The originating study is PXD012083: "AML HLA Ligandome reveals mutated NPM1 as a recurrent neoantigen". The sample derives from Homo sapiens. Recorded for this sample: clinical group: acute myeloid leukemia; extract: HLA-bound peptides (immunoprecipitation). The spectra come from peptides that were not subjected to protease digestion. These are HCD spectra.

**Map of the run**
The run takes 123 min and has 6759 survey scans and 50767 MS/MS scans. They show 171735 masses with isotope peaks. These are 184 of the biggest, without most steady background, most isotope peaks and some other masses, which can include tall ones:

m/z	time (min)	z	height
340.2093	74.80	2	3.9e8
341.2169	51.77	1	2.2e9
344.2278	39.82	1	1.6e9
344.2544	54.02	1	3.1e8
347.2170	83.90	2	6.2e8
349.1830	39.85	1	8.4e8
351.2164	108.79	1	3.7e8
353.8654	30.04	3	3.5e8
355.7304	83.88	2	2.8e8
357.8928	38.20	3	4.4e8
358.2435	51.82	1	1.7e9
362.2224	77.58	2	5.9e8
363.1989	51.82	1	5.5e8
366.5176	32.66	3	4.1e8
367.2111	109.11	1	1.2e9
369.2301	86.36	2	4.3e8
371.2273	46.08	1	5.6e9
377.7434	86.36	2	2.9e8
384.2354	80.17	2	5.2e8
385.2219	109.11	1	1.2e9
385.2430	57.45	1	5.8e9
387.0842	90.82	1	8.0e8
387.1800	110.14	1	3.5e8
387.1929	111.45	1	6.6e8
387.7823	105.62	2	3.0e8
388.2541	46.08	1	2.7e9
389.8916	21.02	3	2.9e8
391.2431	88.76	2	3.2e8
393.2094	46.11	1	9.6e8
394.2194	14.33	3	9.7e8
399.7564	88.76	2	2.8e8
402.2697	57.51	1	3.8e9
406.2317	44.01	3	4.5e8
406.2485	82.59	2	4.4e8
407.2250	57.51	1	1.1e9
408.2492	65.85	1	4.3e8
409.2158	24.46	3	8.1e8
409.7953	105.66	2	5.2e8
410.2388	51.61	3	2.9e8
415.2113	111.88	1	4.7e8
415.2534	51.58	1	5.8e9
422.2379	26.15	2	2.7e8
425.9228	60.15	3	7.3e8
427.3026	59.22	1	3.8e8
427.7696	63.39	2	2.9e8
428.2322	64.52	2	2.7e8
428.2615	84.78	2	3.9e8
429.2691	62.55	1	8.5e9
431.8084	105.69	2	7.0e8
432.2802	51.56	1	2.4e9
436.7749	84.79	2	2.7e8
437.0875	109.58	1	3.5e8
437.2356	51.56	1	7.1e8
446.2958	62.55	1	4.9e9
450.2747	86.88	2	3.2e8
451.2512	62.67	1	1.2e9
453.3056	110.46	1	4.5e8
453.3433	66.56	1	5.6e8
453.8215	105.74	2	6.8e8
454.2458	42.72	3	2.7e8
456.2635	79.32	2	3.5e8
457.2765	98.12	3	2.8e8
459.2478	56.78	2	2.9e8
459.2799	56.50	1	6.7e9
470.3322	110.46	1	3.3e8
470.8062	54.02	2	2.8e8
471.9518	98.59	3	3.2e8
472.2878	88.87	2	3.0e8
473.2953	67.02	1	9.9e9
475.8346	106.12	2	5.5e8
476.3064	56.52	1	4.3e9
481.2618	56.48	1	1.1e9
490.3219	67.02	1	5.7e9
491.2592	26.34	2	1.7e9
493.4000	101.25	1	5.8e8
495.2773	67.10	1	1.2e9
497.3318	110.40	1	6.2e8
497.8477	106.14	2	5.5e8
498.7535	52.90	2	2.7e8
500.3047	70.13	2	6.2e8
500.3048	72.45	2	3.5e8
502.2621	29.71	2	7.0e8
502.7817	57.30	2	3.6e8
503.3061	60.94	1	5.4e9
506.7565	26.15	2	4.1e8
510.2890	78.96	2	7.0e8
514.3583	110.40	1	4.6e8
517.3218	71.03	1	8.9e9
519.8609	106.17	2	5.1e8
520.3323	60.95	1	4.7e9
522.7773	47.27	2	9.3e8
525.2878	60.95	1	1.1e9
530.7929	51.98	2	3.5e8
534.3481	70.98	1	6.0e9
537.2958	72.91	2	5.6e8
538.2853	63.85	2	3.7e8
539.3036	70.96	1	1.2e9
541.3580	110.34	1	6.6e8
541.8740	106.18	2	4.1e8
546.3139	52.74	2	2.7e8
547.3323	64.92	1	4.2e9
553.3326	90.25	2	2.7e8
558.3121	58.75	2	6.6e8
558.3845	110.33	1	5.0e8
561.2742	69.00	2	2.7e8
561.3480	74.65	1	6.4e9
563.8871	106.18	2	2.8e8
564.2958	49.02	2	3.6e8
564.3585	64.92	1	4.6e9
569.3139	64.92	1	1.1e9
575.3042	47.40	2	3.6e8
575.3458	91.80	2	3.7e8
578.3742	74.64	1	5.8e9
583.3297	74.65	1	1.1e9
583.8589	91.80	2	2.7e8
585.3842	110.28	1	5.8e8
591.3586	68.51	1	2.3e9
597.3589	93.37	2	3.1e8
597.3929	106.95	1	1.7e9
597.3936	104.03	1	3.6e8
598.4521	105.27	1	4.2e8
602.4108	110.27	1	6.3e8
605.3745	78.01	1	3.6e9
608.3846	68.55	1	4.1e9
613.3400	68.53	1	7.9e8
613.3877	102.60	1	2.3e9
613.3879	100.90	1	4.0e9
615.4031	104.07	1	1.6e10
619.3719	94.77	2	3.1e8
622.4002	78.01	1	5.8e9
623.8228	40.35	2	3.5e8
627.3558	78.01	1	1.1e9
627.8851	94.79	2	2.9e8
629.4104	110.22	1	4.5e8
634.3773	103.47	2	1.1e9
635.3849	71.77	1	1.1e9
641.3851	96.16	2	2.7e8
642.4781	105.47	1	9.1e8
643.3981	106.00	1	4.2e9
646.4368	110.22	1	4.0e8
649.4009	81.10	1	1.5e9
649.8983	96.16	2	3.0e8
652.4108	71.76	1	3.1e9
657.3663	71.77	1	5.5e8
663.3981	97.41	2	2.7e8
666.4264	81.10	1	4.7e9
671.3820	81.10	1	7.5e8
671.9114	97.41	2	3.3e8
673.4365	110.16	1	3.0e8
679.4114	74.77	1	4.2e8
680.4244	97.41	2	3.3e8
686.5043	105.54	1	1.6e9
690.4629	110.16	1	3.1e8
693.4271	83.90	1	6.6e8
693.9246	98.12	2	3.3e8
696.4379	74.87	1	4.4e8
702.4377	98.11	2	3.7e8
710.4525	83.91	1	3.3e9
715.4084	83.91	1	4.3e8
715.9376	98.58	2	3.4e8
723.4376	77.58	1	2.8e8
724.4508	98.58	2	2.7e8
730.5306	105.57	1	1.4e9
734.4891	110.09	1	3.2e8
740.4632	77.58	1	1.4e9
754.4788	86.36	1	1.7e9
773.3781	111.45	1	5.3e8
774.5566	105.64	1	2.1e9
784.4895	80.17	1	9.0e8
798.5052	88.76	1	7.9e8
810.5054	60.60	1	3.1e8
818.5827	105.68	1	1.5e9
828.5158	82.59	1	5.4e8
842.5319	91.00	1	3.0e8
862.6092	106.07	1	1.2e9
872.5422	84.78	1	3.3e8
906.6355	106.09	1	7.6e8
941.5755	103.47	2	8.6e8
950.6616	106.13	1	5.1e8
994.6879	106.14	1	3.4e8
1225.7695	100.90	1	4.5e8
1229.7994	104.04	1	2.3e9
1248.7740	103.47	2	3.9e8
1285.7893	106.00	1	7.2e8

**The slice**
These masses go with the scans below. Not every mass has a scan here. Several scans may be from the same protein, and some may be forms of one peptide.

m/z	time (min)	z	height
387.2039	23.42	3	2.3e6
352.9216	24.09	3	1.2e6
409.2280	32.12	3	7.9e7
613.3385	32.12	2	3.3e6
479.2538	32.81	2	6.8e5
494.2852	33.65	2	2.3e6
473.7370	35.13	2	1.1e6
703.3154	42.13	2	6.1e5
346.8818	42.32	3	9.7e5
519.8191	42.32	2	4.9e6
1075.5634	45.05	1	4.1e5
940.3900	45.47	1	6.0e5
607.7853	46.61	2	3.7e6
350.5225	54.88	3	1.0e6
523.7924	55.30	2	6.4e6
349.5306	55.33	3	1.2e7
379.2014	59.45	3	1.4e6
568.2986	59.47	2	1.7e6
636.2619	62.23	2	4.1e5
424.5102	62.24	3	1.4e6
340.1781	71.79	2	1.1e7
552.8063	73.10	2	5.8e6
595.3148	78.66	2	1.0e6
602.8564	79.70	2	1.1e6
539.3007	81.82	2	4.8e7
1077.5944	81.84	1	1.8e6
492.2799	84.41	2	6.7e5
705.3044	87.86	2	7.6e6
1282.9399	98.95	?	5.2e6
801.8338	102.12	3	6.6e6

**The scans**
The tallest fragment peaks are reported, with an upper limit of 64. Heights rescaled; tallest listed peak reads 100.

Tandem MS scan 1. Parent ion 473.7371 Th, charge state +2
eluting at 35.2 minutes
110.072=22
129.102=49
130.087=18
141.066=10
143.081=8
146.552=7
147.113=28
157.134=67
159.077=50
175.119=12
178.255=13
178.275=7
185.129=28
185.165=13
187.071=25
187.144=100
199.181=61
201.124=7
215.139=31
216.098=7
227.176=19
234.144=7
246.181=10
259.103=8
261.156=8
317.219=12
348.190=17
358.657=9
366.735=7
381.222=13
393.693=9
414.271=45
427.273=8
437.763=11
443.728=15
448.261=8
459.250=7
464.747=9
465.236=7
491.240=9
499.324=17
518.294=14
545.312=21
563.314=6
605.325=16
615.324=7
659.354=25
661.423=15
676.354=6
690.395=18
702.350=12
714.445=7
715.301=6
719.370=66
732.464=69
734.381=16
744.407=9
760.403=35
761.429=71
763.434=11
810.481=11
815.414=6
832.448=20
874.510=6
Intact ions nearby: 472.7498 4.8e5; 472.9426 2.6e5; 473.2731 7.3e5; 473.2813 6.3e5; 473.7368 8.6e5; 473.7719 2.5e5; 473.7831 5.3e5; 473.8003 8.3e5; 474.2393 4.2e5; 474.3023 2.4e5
Interpreted peaks:
ion	m/z
y1	147.113
y2	246.181
y3	317.219
y4	414.271
y5	545.312
y6	659.354
y7	760.403
b2	187.071
y1-H2O	129.102
y1-NH3	130.087
a2	159.077
Possible sequences: {"DATNMPAVK": "99%"}

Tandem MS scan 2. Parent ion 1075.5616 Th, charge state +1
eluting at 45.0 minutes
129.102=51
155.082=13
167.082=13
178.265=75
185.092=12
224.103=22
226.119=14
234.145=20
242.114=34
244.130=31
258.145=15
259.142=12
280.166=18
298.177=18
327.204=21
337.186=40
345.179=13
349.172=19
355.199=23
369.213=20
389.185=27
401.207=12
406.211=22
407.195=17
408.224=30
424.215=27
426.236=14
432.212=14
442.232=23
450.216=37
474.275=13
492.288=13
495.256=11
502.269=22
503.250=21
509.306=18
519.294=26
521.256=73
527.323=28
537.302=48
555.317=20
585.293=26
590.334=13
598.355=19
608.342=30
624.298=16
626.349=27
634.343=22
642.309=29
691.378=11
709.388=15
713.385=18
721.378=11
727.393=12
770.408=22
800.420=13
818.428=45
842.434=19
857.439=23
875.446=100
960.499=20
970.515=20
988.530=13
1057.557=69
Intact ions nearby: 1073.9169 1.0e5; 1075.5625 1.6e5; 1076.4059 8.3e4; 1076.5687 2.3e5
Interpreted peaks:
ion	m/z
y2	234.145
y3	349.172
y4	450.216
y5	521.256
y6	634.343
y7	721.378
y8	818.428
y9	875.446
y10	988.530
b3	258.145
b4	355.199
b5	442.232
b6	555.317
b7	626.349
b8	727.393
b9	842.434
b10	970.515
y4-H2O	432.212
y5-H2O	503.250
y8-H2O	800.420
y9-H2O	857.439
b5-H2O	424.215
b6-H2O	537.302
b7-H2O	608.342
b8-H2O	709.388
a4	327.204
a6	527.323
a7	598.355
p-H2O	1057.557
int. GP	155.082
int. PS-H2O	167.082
int. PS	185.092
int. GPS-H2O	224.103
int. GPS	242.114
int. DK	244.130
int. PSL-H2O	280.166
int. PSL	298.177
int. TDK	345.179
int. PSLA	369.213
int. LATD	401.207
int. PSLATD	585.293
Possible sequences: {"SLGPSLATDKS": "99%"}

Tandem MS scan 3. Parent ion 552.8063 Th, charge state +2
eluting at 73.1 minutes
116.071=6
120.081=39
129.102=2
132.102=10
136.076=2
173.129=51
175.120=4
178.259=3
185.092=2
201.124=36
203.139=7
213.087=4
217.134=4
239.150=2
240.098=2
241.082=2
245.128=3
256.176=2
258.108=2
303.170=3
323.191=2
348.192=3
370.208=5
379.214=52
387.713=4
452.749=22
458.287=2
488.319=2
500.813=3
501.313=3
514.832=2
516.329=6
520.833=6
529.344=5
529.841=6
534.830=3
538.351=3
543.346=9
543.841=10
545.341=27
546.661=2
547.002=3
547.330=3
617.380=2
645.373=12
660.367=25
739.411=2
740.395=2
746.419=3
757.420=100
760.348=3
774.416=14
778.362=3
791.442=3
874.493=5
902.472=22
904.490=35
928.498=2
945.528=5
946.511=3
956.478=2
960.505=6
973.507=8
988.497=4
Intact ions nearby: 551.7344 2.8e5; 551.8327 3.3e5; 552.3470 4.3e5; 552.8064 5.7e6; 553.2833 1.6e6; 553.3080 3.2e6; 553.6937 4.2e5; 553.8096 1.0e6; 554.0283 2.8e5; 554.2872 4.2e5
Interpreted peaks:
ion	m/z
y1	175.120
y4	488.319
y5	545.341
y6	660.367
y7	757.420
y7(2+)	379.214
y8	904.490
y8(2+)	452.749
b2	201.124
b3	348.192
y2-H2O	256.176
y7-H2O	739.411
y7-NH3	740.395
y7-H2O(2+)	370.208
a2	173.129
int. PD-CO	185.092
int. PD	213.087
int. FP-CO	217.134
int. FP	245.128
F immonium	120.081
Possible sequences: {"SIFPDGTIVR": "99%"}

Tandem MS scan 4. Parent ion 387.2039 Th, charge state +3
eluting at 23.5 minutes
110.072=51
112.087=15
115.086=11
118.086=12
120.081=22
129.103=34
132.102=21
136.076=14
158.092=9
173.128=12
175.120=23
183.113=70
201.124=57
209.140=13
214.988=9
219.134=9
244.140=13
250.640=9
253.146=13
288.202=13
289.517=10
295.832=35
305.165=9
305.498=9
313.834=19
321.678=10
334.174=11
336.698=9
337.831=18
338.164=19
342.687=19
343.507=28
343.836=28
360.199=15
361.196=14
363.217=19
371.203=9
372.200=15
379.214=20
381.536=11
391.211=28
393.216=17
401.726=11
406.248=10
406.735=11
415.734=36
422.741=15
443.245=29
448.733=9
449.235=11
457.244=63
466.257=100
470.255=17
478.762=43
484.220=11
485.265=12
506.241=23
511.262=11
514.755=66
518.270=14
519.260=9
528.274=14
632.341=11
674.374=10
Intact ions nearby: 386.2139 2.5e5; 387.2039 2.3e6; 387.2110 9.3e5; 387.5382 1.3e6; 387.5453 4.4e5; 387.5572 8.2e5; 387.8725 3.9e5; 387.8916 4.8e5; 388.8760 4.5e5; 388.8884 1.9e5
Interpreted peaks:
ion	m/z
y1	132.102
y5	632.341
b2	244.140
b3	391.211
b4	528.274
b5(2+)	342.687
b6(2+)	393.216
b7(2+)	457.244
b8(2+)	514.755
b5-NH3(2+)	334.174
b7-NH3(2+)	448.733
b8-NH3(2+)	506.241
a3	363.217
p-NH3(3+)	381.536
H immonium	110.072
R-NH3 immonium	112.087
F immonium	120.081
Possible sequences: {"RSFHRTQDL": "99%"}

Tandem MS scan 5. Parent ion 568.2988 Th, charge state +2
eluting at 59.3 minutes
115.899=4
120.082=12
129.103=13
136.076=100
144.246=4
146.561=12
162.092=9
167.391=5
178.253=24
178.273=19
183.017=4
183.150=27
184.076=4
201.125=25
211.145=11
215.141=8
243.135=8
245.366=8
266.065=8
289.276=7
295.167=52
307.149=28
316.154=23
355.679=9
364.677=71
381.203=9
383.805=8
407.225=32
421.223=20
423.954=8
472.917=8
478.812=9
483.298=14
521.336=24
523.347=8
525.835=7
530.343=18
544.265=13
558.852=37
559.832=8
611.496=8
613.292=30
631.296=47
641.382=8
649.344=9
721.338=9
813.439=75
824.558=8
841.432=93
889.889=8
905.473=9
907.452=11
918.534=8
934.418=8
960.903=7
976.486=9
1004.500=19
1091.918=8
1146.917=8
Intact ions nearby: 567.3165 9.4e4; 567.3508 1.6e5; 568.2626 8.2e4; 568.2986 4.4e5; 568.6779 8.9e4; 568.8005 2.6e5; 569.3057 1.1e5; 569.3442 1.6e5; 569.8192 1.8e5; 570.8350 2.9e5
Interpreted peaks:
ion	m/z
y2	295.167
b3	381.203
b4	544.265
b5	631.296
b5(2+)	316.154
b6(2+)	364.677
b7	841.432
b7(2+)	421.223
b8	1004.500
b5-H2O	613.292
b5-H2O(2+)	307.149
a7	813.439
int. PI-CO	183.150
int. PI	211.145
Y immonium	136.076
Possible sequences: {"RSHYSPIYL": "98%"}

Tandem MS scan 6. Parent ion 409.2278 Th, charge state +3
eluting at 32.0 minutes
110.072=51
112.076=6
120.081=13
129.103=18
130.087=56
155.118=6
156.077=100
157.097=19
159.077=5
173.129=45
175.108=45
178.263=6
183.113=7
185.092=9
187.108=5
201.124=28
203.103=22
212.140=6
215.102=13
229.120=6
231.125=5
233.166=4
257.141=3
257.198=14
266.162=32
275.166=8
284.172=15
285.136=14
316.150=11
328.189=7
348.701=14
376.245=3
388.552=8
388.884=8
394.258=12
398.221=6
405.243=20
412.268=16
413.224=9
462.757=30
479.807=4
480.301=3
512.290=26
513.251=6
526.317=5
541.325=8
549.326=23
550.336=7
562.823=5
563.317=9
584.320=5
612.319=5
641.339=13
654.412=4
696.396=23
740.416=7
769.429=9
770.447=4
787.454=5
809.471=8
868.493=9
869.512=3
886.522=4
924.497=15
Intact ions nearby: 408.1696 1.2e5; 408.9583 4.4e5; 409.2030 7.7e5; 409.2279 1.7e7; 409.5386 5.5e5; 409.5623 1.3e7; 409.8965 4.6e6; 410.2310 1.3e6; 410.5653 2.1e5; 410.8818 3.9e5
Interpreted peaks:
ion	m/z
y1	156.077
y2	284.172
y3	412.268
y4	549.326
y4(2+)	275.166
y5	696.396
y5(2+)	348.701
y6	809.471
y6(2+)	405.243
y7	924.497
y7(2+)	462.757
y8(2+)	512.290
b2	203.103
y2-H2O	266.162
y3-H2O	394.258
b2-H2O	185.092
a2	175.108
int. TV-CO	173.129
int. TV-H2O	183.113
int. VD-CO	187.108
int. TV	201.124
int. VD	215.102
int. DI	229.120
int. FH-CO	257.141
int. KK	257.198
int. FH	285.136
int. TVD	316.150
int. VDI	328.189
int. IFH	398.221
int. IFHK	526.317
int. FHKK	541.325
H immonium	110.072
F immonium	120.081
Possible sequences: {"TTVDIFHKKH": "99%"}

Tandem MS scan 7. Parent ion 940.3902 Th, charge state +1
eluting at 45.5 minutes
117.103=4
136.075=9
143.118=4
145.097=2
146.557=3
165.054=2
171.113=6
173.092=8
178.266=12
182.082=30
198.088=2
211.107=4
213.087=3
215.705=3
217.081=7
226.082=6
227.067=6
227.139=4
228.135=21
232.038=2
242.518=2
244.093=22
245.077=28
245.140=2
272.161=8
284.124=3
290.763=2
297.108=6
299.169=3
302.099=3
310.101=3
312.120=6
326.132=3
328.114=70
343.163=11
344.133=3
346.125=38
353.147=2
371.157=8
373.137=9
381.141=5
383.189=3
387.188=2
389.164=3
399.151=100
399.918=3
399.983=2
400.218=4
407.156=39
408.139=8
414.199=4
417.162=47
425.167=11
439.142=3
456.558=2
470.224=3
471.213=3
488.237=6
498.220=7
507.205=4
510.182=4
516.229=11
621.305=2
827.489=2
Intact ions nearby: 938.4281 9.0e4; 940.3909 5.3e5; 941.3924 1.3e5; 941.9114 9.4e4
Interpreted peaks:
ion	m/z
y1	182.082
y2	297.108
y3	425.167
b2	245.077
b3	346.125
b4	417.162
b5	516.229
y3-H2O	407.156
y4-NH3	507.205
b4-H2O	399.151
b5-H2O	498.220
a2	217.081
a4	389.164
a5	488.237
int. AV-CO	143.118
int. TA-CO	145.097
int. AV	171.113
int. TA	173.092
int. VQ	228.135
int. QD	244.093
int. TAV	272.161
int. AVQ	299.169
int. VQD	343.163
int. TAVQ	400.218
int. AVQD	414.199
Y immonium	136.075
Possible sequences: {"DETAVQDY": "99%"}

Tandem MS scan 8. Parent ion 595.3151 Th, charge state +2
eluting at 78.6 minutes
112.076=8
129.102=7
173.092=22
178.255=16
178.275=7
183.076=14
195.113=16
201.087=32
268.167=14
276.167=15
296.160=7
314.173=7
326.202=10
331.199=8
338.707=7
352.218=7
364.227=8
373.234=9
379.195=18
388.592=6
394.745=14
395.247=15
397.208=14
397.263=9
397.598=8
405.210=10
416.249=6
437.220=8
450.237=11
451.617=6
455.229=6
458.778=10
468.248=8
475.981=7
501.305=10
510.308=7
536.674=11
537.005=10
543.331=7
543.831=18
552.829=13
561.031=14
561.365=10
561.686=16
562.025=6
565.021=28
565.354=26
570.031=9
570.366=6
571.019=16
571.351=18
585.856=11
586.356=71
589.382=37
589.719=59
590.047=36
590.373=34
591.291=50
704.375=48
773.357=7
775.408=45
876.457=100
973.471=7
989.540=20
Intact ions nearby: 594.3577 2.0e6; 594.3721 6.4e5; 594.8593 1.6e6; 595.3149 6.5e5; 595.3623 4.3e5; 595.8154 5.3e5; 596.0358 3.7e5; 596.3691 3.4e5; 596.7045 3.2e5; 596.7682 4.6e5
Interpreted peaks:
ion	m/z
y2	276.167
y3	405.210
y4	591.291
y5	704.375
y6	775.408
y7	876.457
y8	989.540
b2	201.087
b3	314.173
b2-H2O	183.076
b3-H2O	296.160
b4-H2O	397.208
b5-H2O	468.248
a2	173.092
Possible sequences: {"EAITAIWETR": "99%"}

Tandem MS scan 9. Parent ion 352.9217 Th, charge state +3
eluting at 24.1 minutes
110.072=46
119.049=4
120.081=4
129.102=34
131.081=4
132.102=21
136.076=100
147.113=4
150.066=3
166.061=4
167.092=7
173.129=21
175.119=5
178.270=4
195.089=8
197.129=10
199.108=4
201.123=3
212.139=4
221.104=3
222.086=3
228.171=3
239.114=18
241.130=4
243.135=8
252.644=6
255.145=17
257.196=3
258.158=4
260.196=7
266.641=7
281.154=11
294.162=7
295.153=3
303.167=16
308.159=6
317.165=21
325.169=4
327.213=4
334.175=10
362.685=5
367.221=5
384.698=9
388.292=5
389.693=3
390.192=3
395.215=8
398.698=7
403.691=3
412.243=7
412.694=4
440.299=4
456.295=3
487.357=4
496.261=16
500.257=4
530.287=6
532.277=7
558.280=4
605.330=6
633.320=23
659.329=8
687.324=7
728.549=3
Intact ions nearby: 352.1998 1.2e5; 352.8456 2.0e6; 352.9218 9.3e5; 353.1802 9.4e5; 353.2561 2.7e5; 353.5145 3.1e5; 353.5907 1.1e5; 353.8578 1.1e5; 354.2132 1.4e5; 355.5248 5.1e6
Interpreted peaks:
ion	m/z
y1	132.102
y2	260.196
y3	388.292
y4	487.357
y6	728.549
b2-NH3	199.108
Possible sequences: {"KSIKIVKKL": "90%"}

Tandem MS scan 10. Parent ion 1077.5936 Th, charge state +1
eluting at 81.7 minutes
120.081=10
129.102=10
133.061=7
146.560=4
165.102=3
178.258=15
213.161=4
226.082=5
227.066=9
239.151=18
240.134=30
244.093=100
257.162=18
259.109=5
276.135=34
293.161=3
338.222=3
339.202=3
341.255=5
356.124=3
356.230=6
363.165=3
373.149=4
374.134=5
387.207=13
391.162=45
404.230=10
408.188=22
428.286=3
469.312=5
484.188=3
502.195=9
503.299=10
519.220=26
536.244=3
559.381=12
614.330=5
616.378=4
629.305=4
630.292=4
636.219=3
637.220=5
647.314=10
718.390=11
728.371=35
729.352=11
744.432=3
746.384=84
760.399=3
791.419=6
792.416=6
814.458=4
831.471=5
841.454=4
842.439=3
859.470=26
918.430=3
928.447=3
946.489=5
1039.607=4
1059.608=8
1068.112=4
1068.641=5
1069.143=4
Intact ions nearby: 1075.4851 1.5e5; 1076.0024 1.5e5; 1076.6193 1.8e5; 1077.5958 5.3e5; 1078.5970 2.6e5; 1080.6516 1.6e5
Interpreted peaks:
ion	m/z
y5	559.381
b2	244.093
b3	391.162
b4	519.220
b5	647.314
b6	746.384
b7	859.470
b4-NH3	502.195
b5-H2O	629.305
b5-NH3	630.292
b6-H2O	728.371
b6-NH3	729.352
b7-H2O	841.454
b7-NH3	842.439
a3	363.165
a6	718.390
a7	831.471
int. VL	213.161
int. QK	257.162
int. QF	276.135
int. KVL	341.255
int. QKV	356.230
int. FQK	404.230
int. KVLS	428.286
int. QKVL	469.312
int. FQKV	503.299
F immonium	120.081
Possible sequences: {"DQFQKVLSL": "99%"}

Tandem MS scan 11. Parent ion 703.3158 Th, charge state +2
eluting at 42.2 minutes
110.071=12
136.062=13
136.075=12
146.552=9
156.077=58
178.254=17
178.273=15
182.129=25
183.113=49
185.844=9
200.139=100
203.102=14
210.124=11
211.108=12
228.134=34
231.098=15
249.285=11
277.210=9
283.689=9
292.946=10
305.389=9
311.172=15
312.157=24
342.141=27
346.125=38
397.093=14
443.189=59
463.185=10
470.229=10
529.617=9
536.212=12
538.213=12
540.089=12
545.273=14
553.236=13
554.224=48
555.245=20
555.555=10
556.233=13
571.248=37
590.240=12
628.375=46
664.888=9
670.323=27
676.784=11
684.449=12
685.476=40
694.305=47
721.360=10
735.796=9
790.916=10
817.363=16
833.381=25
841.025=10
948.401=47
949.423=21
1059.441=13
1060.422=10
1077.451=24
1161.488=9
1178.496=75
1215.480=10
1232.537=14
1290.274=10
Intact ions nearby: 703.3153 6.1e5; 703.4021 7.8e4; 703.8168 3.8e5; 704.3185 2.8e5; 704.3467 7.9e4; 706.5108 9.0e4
Interpreted peaks:
ion	m/z
y1	156.077
y3	342.141
y4	443.189
y5	571.248
y6	670.323
y7	833.381
y8	948.401
y9	1077.451
y10	1178.496
b2	228.134
y5-H2O	553.236
y5-NH3	554.224
y9-H2O	1059.441
y9-NH3	1060.422
b2-H2O	210.124
b2-NH3	211.108
b3-H2O	311.172
b3-NH3	312.157
b5-H2O	555.245
b11-H2O	1232.537
a2	200.139
p-H2O(2+)	694.305
int. TE-CO	203.102
int. TE	231.098
int. TED	346.125
H immonium	110.071
Y immonium	136.075
Possible sequences: {"QVTEDYVQTGEH": "99%"}

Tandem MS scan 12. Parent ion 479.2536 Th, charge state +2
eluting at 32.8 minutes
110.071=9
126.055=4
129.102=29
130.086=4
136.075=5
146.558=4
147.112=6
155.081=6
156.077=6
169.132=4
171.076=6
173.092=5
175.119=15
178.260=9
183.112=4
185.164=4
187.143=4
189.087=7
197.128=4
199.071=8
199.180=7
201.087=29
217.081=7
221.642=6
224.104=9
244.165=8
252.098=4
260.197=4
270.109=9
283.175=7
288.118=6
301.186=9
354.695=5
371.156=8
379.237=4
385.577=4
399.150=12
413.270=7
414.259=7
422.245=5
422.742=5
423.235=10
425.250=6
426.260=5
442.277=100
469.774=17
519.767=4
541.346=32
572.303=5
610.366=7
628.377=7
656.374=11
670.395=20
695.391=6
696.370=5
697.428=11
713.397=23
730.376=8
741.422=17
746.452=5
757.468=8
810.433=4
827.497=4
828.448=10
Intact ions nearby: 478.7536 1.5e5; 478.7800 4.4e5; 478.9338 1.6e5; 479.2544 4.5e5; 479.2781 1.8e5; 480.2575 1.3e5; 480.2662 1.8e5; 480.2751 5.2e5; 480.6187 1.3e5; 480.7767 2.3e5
Interpreted peaks:
ion	m/z
y1	175.119
y4	442.277
y4(2+)	221.642
y5	541.346
y6	670.395
y7	741.422
y8	828.448
b2	217.081
b3	288.118
y4-NH3	425.250
b2-H2O	199.071
b3-H2O	270.109
b4-H2O	399.150
a2	189.087
int. VP-CO	169.132
int. AE-CO	173.092
int. VP	197.128
int. AE	201.087
Possible sequences: {"ESAEVPVAR": "99%"}

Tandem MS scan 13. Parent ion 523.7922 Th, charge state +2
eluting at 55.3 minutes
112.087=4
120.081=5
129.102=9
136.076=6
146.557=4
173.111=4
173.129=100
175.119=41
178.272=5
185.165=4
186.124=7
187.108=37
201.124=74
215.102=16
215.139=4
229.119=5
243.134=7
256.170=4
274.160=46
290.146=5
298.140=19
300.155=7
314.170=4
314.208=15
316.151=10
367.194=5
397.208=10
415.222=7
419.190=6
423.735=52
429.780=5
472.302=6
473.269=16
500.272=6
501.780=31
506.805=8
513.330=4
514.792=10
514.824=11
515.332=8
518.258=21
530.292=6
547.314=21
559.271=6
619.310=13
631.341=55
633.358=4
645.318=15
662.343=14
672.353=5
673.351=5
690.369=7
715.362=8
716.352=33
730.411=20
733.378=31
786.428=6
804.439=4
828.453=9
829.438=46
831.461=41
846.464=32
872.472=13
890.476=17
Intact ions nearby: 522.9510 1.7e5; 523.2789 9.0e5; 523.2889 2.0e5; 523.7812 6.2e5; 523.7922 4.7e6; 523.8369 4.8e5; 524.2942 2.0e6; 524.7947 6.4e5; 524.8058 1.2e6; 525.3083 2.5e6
Interpreted peaks:
ion	m/z
y1	175.119
y4	547.314
y4(2+)	274.160
y5	662.343
y6	733.378
y6(2+)	367.194
y7	846.464
y7(2+)	423.735
y8(2+)	473.269
b2	201.124
b3	314.208
b5	500.272
b8	872.472
y4-NH3	530.292
y5-NH3	645.318
y6-H2O	715.362
y7-H2O	828.453
y7-NH3	829.438
y7-NH3(2+)	415.222
a2	173.129
p-H2O(2+)	514.792
int. DI	229.119
int. IAD	300.155
R-NH3 immonium	112.087
Possible sequences: {"TVIADICRR": "99%"}
Apparently also in the isolation window: DVTVIVEDR, charge 2, m/z 523.28; its peaks: b2 215.102, y2 290.146, b3 316.151, y3 419.190, y4 518.258, y5 631.341, y6 730.411, y7 831.461

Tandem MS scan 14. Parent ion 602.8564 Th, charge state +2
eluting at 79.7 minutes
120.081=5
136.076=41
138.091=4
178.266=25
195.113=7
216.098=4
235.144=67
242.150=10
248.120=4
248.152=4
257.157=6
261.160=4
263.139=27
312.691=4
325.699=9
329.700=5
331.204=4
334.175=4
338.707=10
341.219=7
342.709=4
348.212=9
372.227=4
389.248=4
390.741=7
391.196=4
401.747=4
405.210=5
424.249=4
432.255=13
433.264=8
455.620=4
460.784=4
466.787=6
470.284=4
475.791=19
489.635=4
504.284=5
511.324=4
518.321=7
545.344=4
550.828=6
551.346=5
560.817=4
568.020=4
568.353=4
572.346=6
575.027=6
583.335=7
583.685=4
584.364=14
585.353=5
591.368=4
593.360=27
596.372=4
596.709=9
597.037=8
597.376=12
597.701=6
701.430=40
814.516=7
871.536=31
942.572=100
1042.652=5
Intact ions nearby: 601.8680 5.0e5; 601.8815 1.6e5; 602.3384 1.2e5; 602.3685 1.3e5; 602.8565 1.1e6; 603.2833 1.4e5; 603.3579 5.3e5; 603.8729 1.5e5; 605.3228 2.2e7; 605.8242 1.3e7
Interpreted peaks:
ion	m/z
y4	432.255
y5	545.344
y7	701.430
y8	814.516
y9	871.536
y10	942.572
b2	263.139
b3	334.175
b4	391.196
b5	504.284
y7-NH3(2+)	342.709
a2	235.144
int. AGL	242.150
int. VAGL	341.219
Y immonium	136.076
Possible sequences: {"YVAGLVGIGLSR": "99%"}

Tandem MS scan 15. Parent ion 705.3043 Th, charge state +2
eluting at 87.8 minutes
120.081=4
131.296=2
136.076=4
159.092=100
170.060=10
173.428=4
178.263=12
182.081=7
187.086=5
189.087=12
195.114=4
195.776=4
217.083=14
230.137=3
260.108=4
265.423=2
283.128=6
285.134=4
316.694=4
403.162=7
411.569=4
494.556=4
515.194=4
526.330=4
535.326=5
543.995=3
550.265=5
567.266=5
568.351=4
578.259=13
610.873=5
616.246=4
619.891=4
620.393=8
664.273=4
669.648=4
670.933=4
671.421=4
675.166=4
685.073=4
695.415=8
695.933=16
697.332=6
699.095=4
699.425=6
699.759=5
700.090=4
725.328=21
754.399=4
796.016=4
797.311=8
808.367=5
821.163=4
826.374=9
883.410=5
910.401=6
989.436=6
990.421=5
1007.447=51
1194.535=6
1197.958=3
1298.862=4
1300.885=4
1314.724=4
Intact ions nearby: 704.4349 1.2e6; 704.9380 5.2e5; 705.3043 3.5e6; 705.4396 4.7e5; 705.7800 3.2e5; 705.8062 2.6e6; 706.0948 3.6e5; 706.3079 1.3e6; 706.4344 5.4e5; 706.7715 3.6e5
Interpreted peaks:
ion	m/z
y1	182.081
y2	283.128
y6	797.311
y7	910.401
y8	1007.447
b2	217.083
b3	403.162
y5-H2O	664.273
y8-H2O	989.436
a2	189.087
int. HF	285.134
int. PIDDH	578.259
int. PIDDHF	725.328
F immonium	120.081
Y immonium	136.076
W immonium	159.092
Possible sequences: {"SEWPIDDHFTY": "99%"}

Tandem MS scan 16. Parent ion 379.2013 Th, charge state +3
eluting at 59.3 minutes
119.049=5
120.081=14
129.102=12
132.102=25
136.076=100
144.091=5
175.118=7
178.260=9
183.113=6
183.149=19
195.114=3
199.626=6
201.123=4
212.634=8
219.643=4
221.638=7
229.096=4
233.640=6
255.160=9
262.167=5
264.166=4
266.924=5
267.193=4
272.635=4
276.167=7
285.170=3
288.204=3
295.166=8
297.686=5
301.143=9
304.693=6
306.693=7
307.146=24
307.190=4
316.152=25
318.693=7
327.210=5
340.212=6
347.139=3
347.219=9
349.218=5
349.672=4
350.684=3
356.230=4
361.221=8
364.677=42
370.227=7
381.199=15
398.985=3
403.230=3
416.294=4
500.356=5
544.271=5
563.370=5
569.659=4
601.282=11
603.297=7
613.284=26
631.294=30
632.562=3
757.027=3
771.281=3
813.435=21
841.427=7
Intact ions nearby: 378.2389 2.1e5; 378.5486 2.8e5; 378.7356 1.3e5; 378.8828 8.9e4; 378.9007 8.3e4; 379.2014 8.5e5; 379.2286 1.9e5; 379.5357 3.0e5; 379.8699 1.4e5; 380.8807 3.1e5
Same neutral mass as scan 5, in a different charge state and at about the same time. Recurring here: that scan's b3, b5, b5(2+), b6(2+), b7 and y2.
Interpreted peaks:
ion	m/z
y1	132.102
y2	295.166
b3	381.199
b4(2+)	272.635
b5	631.294
b5(2+)	316.152
b6(2+)	364.677
b7	841.427
b5-H2O	613.284
b5-H2O(2+)	307.146
a5	603.297
a7	813.435
Y immonium	136.076
Possible sequences: {"RSHYSPIYL": "99%"}

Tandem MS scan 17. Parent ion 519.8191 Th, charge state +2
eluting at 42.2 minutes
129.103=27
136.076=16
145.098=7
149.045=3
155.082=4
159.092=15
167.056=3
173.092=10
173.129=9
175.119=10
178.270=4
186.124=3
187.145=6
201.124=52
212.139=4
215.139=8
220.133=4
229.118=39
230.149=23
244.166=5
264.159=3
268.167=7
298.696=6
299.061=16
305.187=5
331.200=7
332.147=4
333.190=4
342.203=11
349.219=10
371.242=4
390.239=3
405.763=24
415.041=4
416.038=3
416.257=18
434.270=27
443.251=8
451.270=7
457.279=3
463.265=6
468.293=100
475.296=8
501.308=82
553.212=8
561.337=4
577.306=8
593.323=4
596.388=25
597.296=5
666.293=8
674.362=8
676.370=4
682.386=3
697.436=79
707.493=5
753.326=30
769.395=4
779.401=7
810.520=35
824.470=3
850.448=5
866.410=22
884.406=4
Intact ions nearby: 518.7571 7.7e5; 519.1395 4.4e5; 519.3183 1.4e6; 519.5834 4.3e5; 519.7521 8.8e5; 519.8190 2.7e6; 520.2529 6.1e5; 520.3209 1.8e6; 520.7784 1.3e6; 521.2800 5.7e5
Interpreted peaks:
ion	m/z
y1	175.119
y3	371.242
y4	468.293
y5	596.388
y5(2+)	298.696
y6	697.436
y6(2+)	349.219
y7	810.520
y7(2+)	405.763
b2	229.118
b3	342.203
b4	443.251
y4-NH3	451.270
a2	201.124
int. IT-CO	187.145
int. TK-H2O	212.139
int. IT	215.139
int. TK	230.149
Possible sequences: {"DIITKPPVR": "99%"}

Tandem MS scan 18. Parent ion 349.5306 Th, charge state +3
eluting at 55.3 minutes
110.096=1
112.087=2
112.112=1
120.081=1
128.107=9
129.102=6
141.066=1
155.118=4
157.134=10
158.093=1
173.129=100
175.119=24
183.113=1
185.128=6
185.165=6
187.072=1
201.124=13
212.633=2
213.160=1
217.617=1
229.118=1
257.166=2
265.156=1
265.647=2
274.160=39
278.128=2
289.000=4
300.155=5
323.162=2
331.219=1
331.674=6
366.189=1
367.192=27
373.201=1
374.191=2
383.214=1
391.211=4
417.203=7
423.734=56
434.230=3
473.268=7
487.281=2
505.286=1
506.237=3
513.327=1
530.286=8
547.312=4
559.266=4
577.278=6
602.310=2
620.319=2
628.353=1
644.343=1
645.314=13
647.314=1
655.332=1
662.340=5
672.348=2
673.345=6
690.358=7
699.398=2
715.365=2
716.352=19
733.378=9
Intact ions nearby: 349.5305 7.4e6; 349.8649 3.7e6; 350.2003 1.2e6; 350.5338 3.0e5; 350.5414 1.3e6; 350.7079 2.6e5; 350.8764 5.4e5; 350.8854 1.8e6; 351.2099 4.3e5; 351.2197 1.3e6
Same neutral mass as scan 13, at another charge and at about the same time. Shared peaks include scan 13's y1, y4, y4(2+), y5, y6, y6(2+), y7(2+) and y8(2+).
Interpreted peaks:
ion	m/z
y1	175.119
y2	331.219
y3	434.230
y3(2+)	217.617
y4	547.312
y4(2+)	274.160
y5	662.340
y5(2+)	331.674
y6	733.378
y6(2+)	367.192
y7(2+)	423.734
y8(2+)	473.268
b2	201.124
y1-NH3	158.093
y3-NH3	417.203
y4-NH3	530.286
y4-NH3(2+)	265.647
y5-NH3	645.314
y5-NH3(2+)	323.162
y6-H2O	715.365
b2-H2O	183.113
a2	173.129
int. IA-CO	157.134
int. IA	185.128
int. VI-CO	185.165
int. AD	187.072
int. VI	213.160
int. DI	229.118
int. IAD	300.155
int. ICR	373.201
R-NH3 immonium	112.087
Possible sequences: {"TVIADICRR": "99%"}

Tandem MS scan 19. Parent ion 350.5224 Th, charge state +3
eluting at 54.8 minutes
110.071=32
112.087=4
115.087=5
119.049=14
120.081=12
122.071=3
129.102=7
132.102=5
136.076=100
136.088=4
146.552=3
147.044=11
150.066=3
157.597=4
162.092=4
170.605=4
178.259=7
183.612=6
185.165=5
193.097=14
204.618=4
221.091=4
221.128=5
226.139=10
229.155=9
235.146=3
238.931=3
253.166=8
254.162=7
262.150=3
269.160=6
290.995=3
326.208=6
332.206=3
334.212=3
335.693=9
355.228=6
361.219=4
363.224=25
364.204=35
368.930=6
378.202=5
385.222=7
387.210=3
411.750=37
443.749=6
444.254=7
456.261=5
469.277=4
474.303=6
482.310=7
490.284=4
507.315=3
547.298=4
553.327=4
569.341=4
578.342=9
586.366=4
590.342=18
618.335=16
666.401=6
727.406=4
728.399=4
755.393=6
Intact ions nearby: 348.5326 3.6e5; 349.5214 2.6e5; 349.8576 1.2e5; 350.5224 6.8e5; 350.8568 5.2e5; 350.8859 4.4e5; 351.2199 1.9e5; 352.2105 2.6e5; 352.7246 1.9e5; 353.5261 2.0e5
Interpreted peaks:
ion	m/z
y1	132.102
y2	269.160
y3(2+)	170.605
y5	553.327
y6	666.401
y8(2+)	443.749
b2	221.091
a2	193.097
H immonium	110.071
R-NH3 immonium	112.087
Y immonium	136.076
y8(2+) isotope	444.254
Possible sequences: {"YGYLRGAHL": "99%"}

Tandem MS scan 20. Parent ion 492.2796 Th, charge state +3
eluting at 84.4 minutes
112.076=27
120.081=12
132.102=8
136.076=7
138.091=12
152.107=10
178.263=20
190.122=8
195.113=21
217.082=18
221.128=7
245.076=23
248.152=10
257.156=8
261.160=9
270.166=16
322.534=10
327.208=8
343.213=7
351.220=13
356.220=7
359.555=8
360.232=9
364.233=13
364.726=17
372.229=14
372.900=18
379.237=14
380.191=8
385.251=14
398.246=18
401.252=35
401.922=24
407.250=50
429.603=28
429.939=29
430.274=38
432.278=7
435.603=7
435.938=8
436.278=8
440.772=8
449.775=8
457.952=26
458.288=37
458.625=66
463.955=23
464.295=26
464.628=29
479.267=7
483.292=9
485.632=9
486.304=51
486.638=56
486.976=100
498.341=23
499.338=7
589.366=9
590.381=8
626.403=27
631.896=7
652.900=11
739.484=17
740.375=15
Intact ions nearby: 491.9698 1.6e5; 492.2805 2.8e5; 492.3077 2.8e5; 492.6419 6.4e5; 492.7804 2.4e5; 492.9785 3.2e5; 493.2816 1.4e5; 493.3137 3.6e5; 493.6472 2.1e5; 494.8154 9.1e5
Interpreted peaks: none
Possible sequences: no reliable match

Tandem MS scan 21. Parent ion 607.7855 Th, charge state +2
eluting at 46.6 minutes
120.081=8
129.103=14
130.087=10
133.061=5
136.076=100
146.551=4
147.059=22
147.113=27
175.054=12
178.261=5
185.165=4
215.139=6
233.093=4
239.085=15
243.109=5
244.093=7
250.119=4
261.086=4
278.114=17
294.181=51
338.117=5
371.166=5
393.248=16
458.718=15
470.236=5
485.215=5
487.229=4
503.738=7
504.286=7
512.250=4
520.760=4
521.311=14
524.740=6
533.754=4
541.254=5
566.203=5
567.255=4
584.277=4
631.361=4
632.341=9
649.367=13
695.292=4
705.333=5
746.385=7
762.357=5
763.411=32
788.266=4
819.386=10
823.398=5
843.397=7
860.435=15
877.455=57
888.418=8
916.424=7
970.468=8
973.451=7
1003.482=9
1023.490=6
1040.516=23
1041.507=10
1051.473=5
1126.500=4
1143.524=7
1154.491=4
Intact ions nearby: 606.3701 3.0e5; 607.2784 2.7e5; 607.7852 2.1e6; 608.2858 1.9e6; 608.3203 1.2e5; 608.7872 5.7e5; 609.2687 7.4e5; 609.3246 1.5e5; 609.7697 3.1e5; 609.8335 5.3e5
Interpreted peaks:
ion	m/z
y1	147.113
y2	294.181
y3	393.248
y4	521.311
y5	649.367
y6	763.411
y7	877.455
y8	1040.516
y8(2+)	520.760
y9	1143.524
b2	175.054
b3	338.117
b5	566.203
y1-H2O	129.103
y1-NH3	130.087
y4-NH3	504.286
y5-NH3	632.341
y6-NH3	746.385
y7-NH3	860.435
y8-NH3	1023.490
y8-NH3(2+)	512.250
y9-NH3	1126.500
a2	147.059
int. NQ	243.109
int. YN-CO	250.119
int. YN	278.114
int. NQQ	371.166
int. NQQV	470.236
F immonium	120.081
Y immonium	136.076
Possible sequences: {"ACYNNQQVFK": "99%"}

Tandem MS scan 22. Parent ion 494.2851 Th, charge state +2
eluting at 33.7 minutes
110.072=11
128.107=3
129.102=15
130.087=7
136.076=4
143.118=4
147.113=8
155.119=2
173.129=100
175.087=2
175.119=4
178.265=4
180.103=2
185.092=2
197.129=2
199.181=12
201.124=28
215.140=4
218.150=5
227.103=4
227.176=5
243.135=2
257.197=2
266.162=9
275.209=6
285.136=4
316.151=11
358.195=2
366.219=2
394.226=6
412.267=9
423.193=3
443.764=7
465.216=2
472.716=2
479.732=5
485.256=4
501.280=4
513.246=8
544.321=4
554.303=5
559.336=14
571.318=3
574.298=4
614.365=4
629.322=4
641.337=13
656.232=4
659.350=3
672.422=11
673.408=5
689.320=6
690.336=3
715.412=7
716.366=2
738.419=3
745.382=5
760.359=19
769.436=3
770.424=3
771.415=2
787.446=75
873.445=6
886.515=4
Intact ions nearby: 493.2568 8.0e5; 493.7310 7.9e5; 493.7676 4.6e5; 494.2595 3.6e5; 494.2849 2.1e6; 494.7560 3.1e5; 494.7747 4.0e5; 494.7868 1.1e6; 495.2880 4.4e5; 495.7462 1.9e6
Interpreted peaks:
ion	m/z
y1	147.113
y2	275.209
y3	412.267
y4	559.336
y5	672.422
y6	787.446
y6(2+)	394.226
y7	886.515
y7(2+)	443.764
b2	201.124
b3	316.151
y1-H2O	129.102
y1-NH3	130.087
y2-H2O	257.197
y6-H2O	769.436
y6-NH3	770.424
a2	173.129
int. HK	266.162
int. FH	285.136
int. DIFH	513.246
H immonium	110.072
Possible sequences: {"TVDIFHKK": "99%"}

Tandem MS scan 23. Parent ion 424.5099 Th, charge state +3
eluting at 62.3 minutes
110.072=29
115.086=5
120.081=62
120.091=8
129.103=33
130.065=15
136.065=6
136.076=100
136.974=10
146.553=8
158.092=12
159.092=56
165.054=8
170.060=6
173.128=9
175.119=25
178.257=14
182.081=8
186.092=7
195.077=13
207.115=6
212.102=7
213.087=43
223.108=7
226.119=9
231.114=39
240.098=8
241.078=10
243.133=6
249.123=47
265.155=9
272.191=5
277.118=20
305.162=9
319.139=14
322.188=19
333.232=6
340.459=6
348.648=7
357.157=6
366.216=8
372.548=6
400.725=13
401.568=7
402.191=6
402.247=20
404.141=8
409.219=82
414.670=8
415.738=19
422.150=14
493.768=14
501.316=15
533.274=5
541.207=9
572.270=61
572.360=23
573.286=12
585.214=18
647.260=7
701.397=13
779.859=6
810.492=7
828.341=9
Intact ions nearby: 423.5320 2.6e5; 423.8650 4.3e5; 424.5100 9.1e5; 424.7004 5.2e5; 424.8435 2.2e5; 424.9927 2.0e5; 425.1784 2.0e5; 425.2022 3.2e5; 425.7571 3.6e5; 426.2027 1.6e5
Interpreted peaks:
ion	m/z
y1	182.081
y2	319.139
y3	422.150
y4	585.214
y5(2+)	357.157
y6	828.341
y6(2+)	414.670
y3-H2O	404.141
y5-NH3(2+)	348.648
b2-H2O	240.098
b2-NH3	241.078
b4-H2O	541.207
H immonium	110.072
Y immonium	136.076
W immonium	159.092
Possible sequences: {"QEWDKYCHY": "99%"}

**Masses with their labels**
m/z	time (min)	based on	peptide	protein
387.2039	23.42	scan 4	RSFHRTQDL	BMS1
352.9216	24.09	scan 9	KSIKIVKKL	BMS1
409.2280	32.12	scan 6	TTVDIFHKKH	MITD1
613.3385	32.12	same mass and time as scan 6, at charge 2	TTVDIFHKKH	MITD1
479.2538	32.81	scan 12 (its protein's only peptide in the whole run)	ESAEVPVAR	WDR90 (rests on one peptide)
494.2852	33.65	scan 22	TVDIFHKK	MITD1
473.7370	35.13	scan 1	DATNMPAVK	FDFT1
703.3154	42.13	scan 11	QVTEDYVQTGEH	FDFT1
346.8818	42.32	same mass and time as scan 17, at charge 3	DIITKPPVR	DYNC1LI1
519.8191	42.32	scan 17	DIITKPPVR	DYNC1LI1
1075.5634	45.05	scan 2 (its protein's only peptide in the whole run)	SLGPSLATDKS	TMX1 (rests on one peptide)
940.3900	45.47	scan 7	DETAVQDY	PREP
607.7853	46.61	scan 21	ACYNNQQVFK	FDFT1
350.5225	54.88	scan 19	YGYLRGAHL	BMS1
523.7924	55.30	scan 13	TVIADICRR	FDFT1
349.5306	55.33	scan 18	TVIADICRR	FDFT1
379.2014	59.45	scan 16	RSHYSPIYL	FDFT1
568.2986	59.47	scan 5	RSHYSPIYL	FDFT1
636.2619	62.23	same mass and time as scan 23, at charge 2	QEWDKYCHY	FDFT1
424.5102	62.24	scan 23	QEWDKYCHY	FDFT1
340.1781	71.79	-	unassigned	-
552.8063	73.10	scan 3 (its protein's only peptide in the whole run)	SIFPDGTIVR	CPAP (rests on one peptide)
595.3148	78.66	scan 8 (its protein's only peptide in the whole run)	EAITAIWETR	NUDT22 (rests on one peptide)
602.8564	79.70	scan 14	YVAGLVGIGLSR	FDFT1
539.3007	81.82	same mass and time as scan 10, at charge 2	DQFQKVLSL	ELP2
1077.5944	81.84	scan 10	DQFQKVLSL	ELP2
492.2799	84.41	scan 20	unassigned	-
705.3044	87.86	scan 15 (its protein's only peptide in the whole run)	SEWPIDDHFTY	LY75 (rests on one peptide)
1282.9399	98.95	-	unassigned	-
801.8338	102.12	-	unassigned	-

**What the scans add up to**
- Scans 1, 5, 11, 13, 14, 16, 18, 21 and 23: 7 peptides of Squalene synthase (FDFT1, P37268). These scans cover residues 141-149, 166-185, 302-311, 327-335, 379-387 and 406-417 of its 417 residues.
- Scans 4, 9 and 19: 3 peptides of Ribosome biogenesis protein BMS1 homolog (BMS1, Q14692). These scans cover residues 55-63, 283-291 and 1019-1027 of its 1282 residues.
- Scans 6 and 22: 2 peptides of MIT domain-containing protein 1 (MITD1, Q8WV92). These scans cover residues 236-245 of its 249 residues.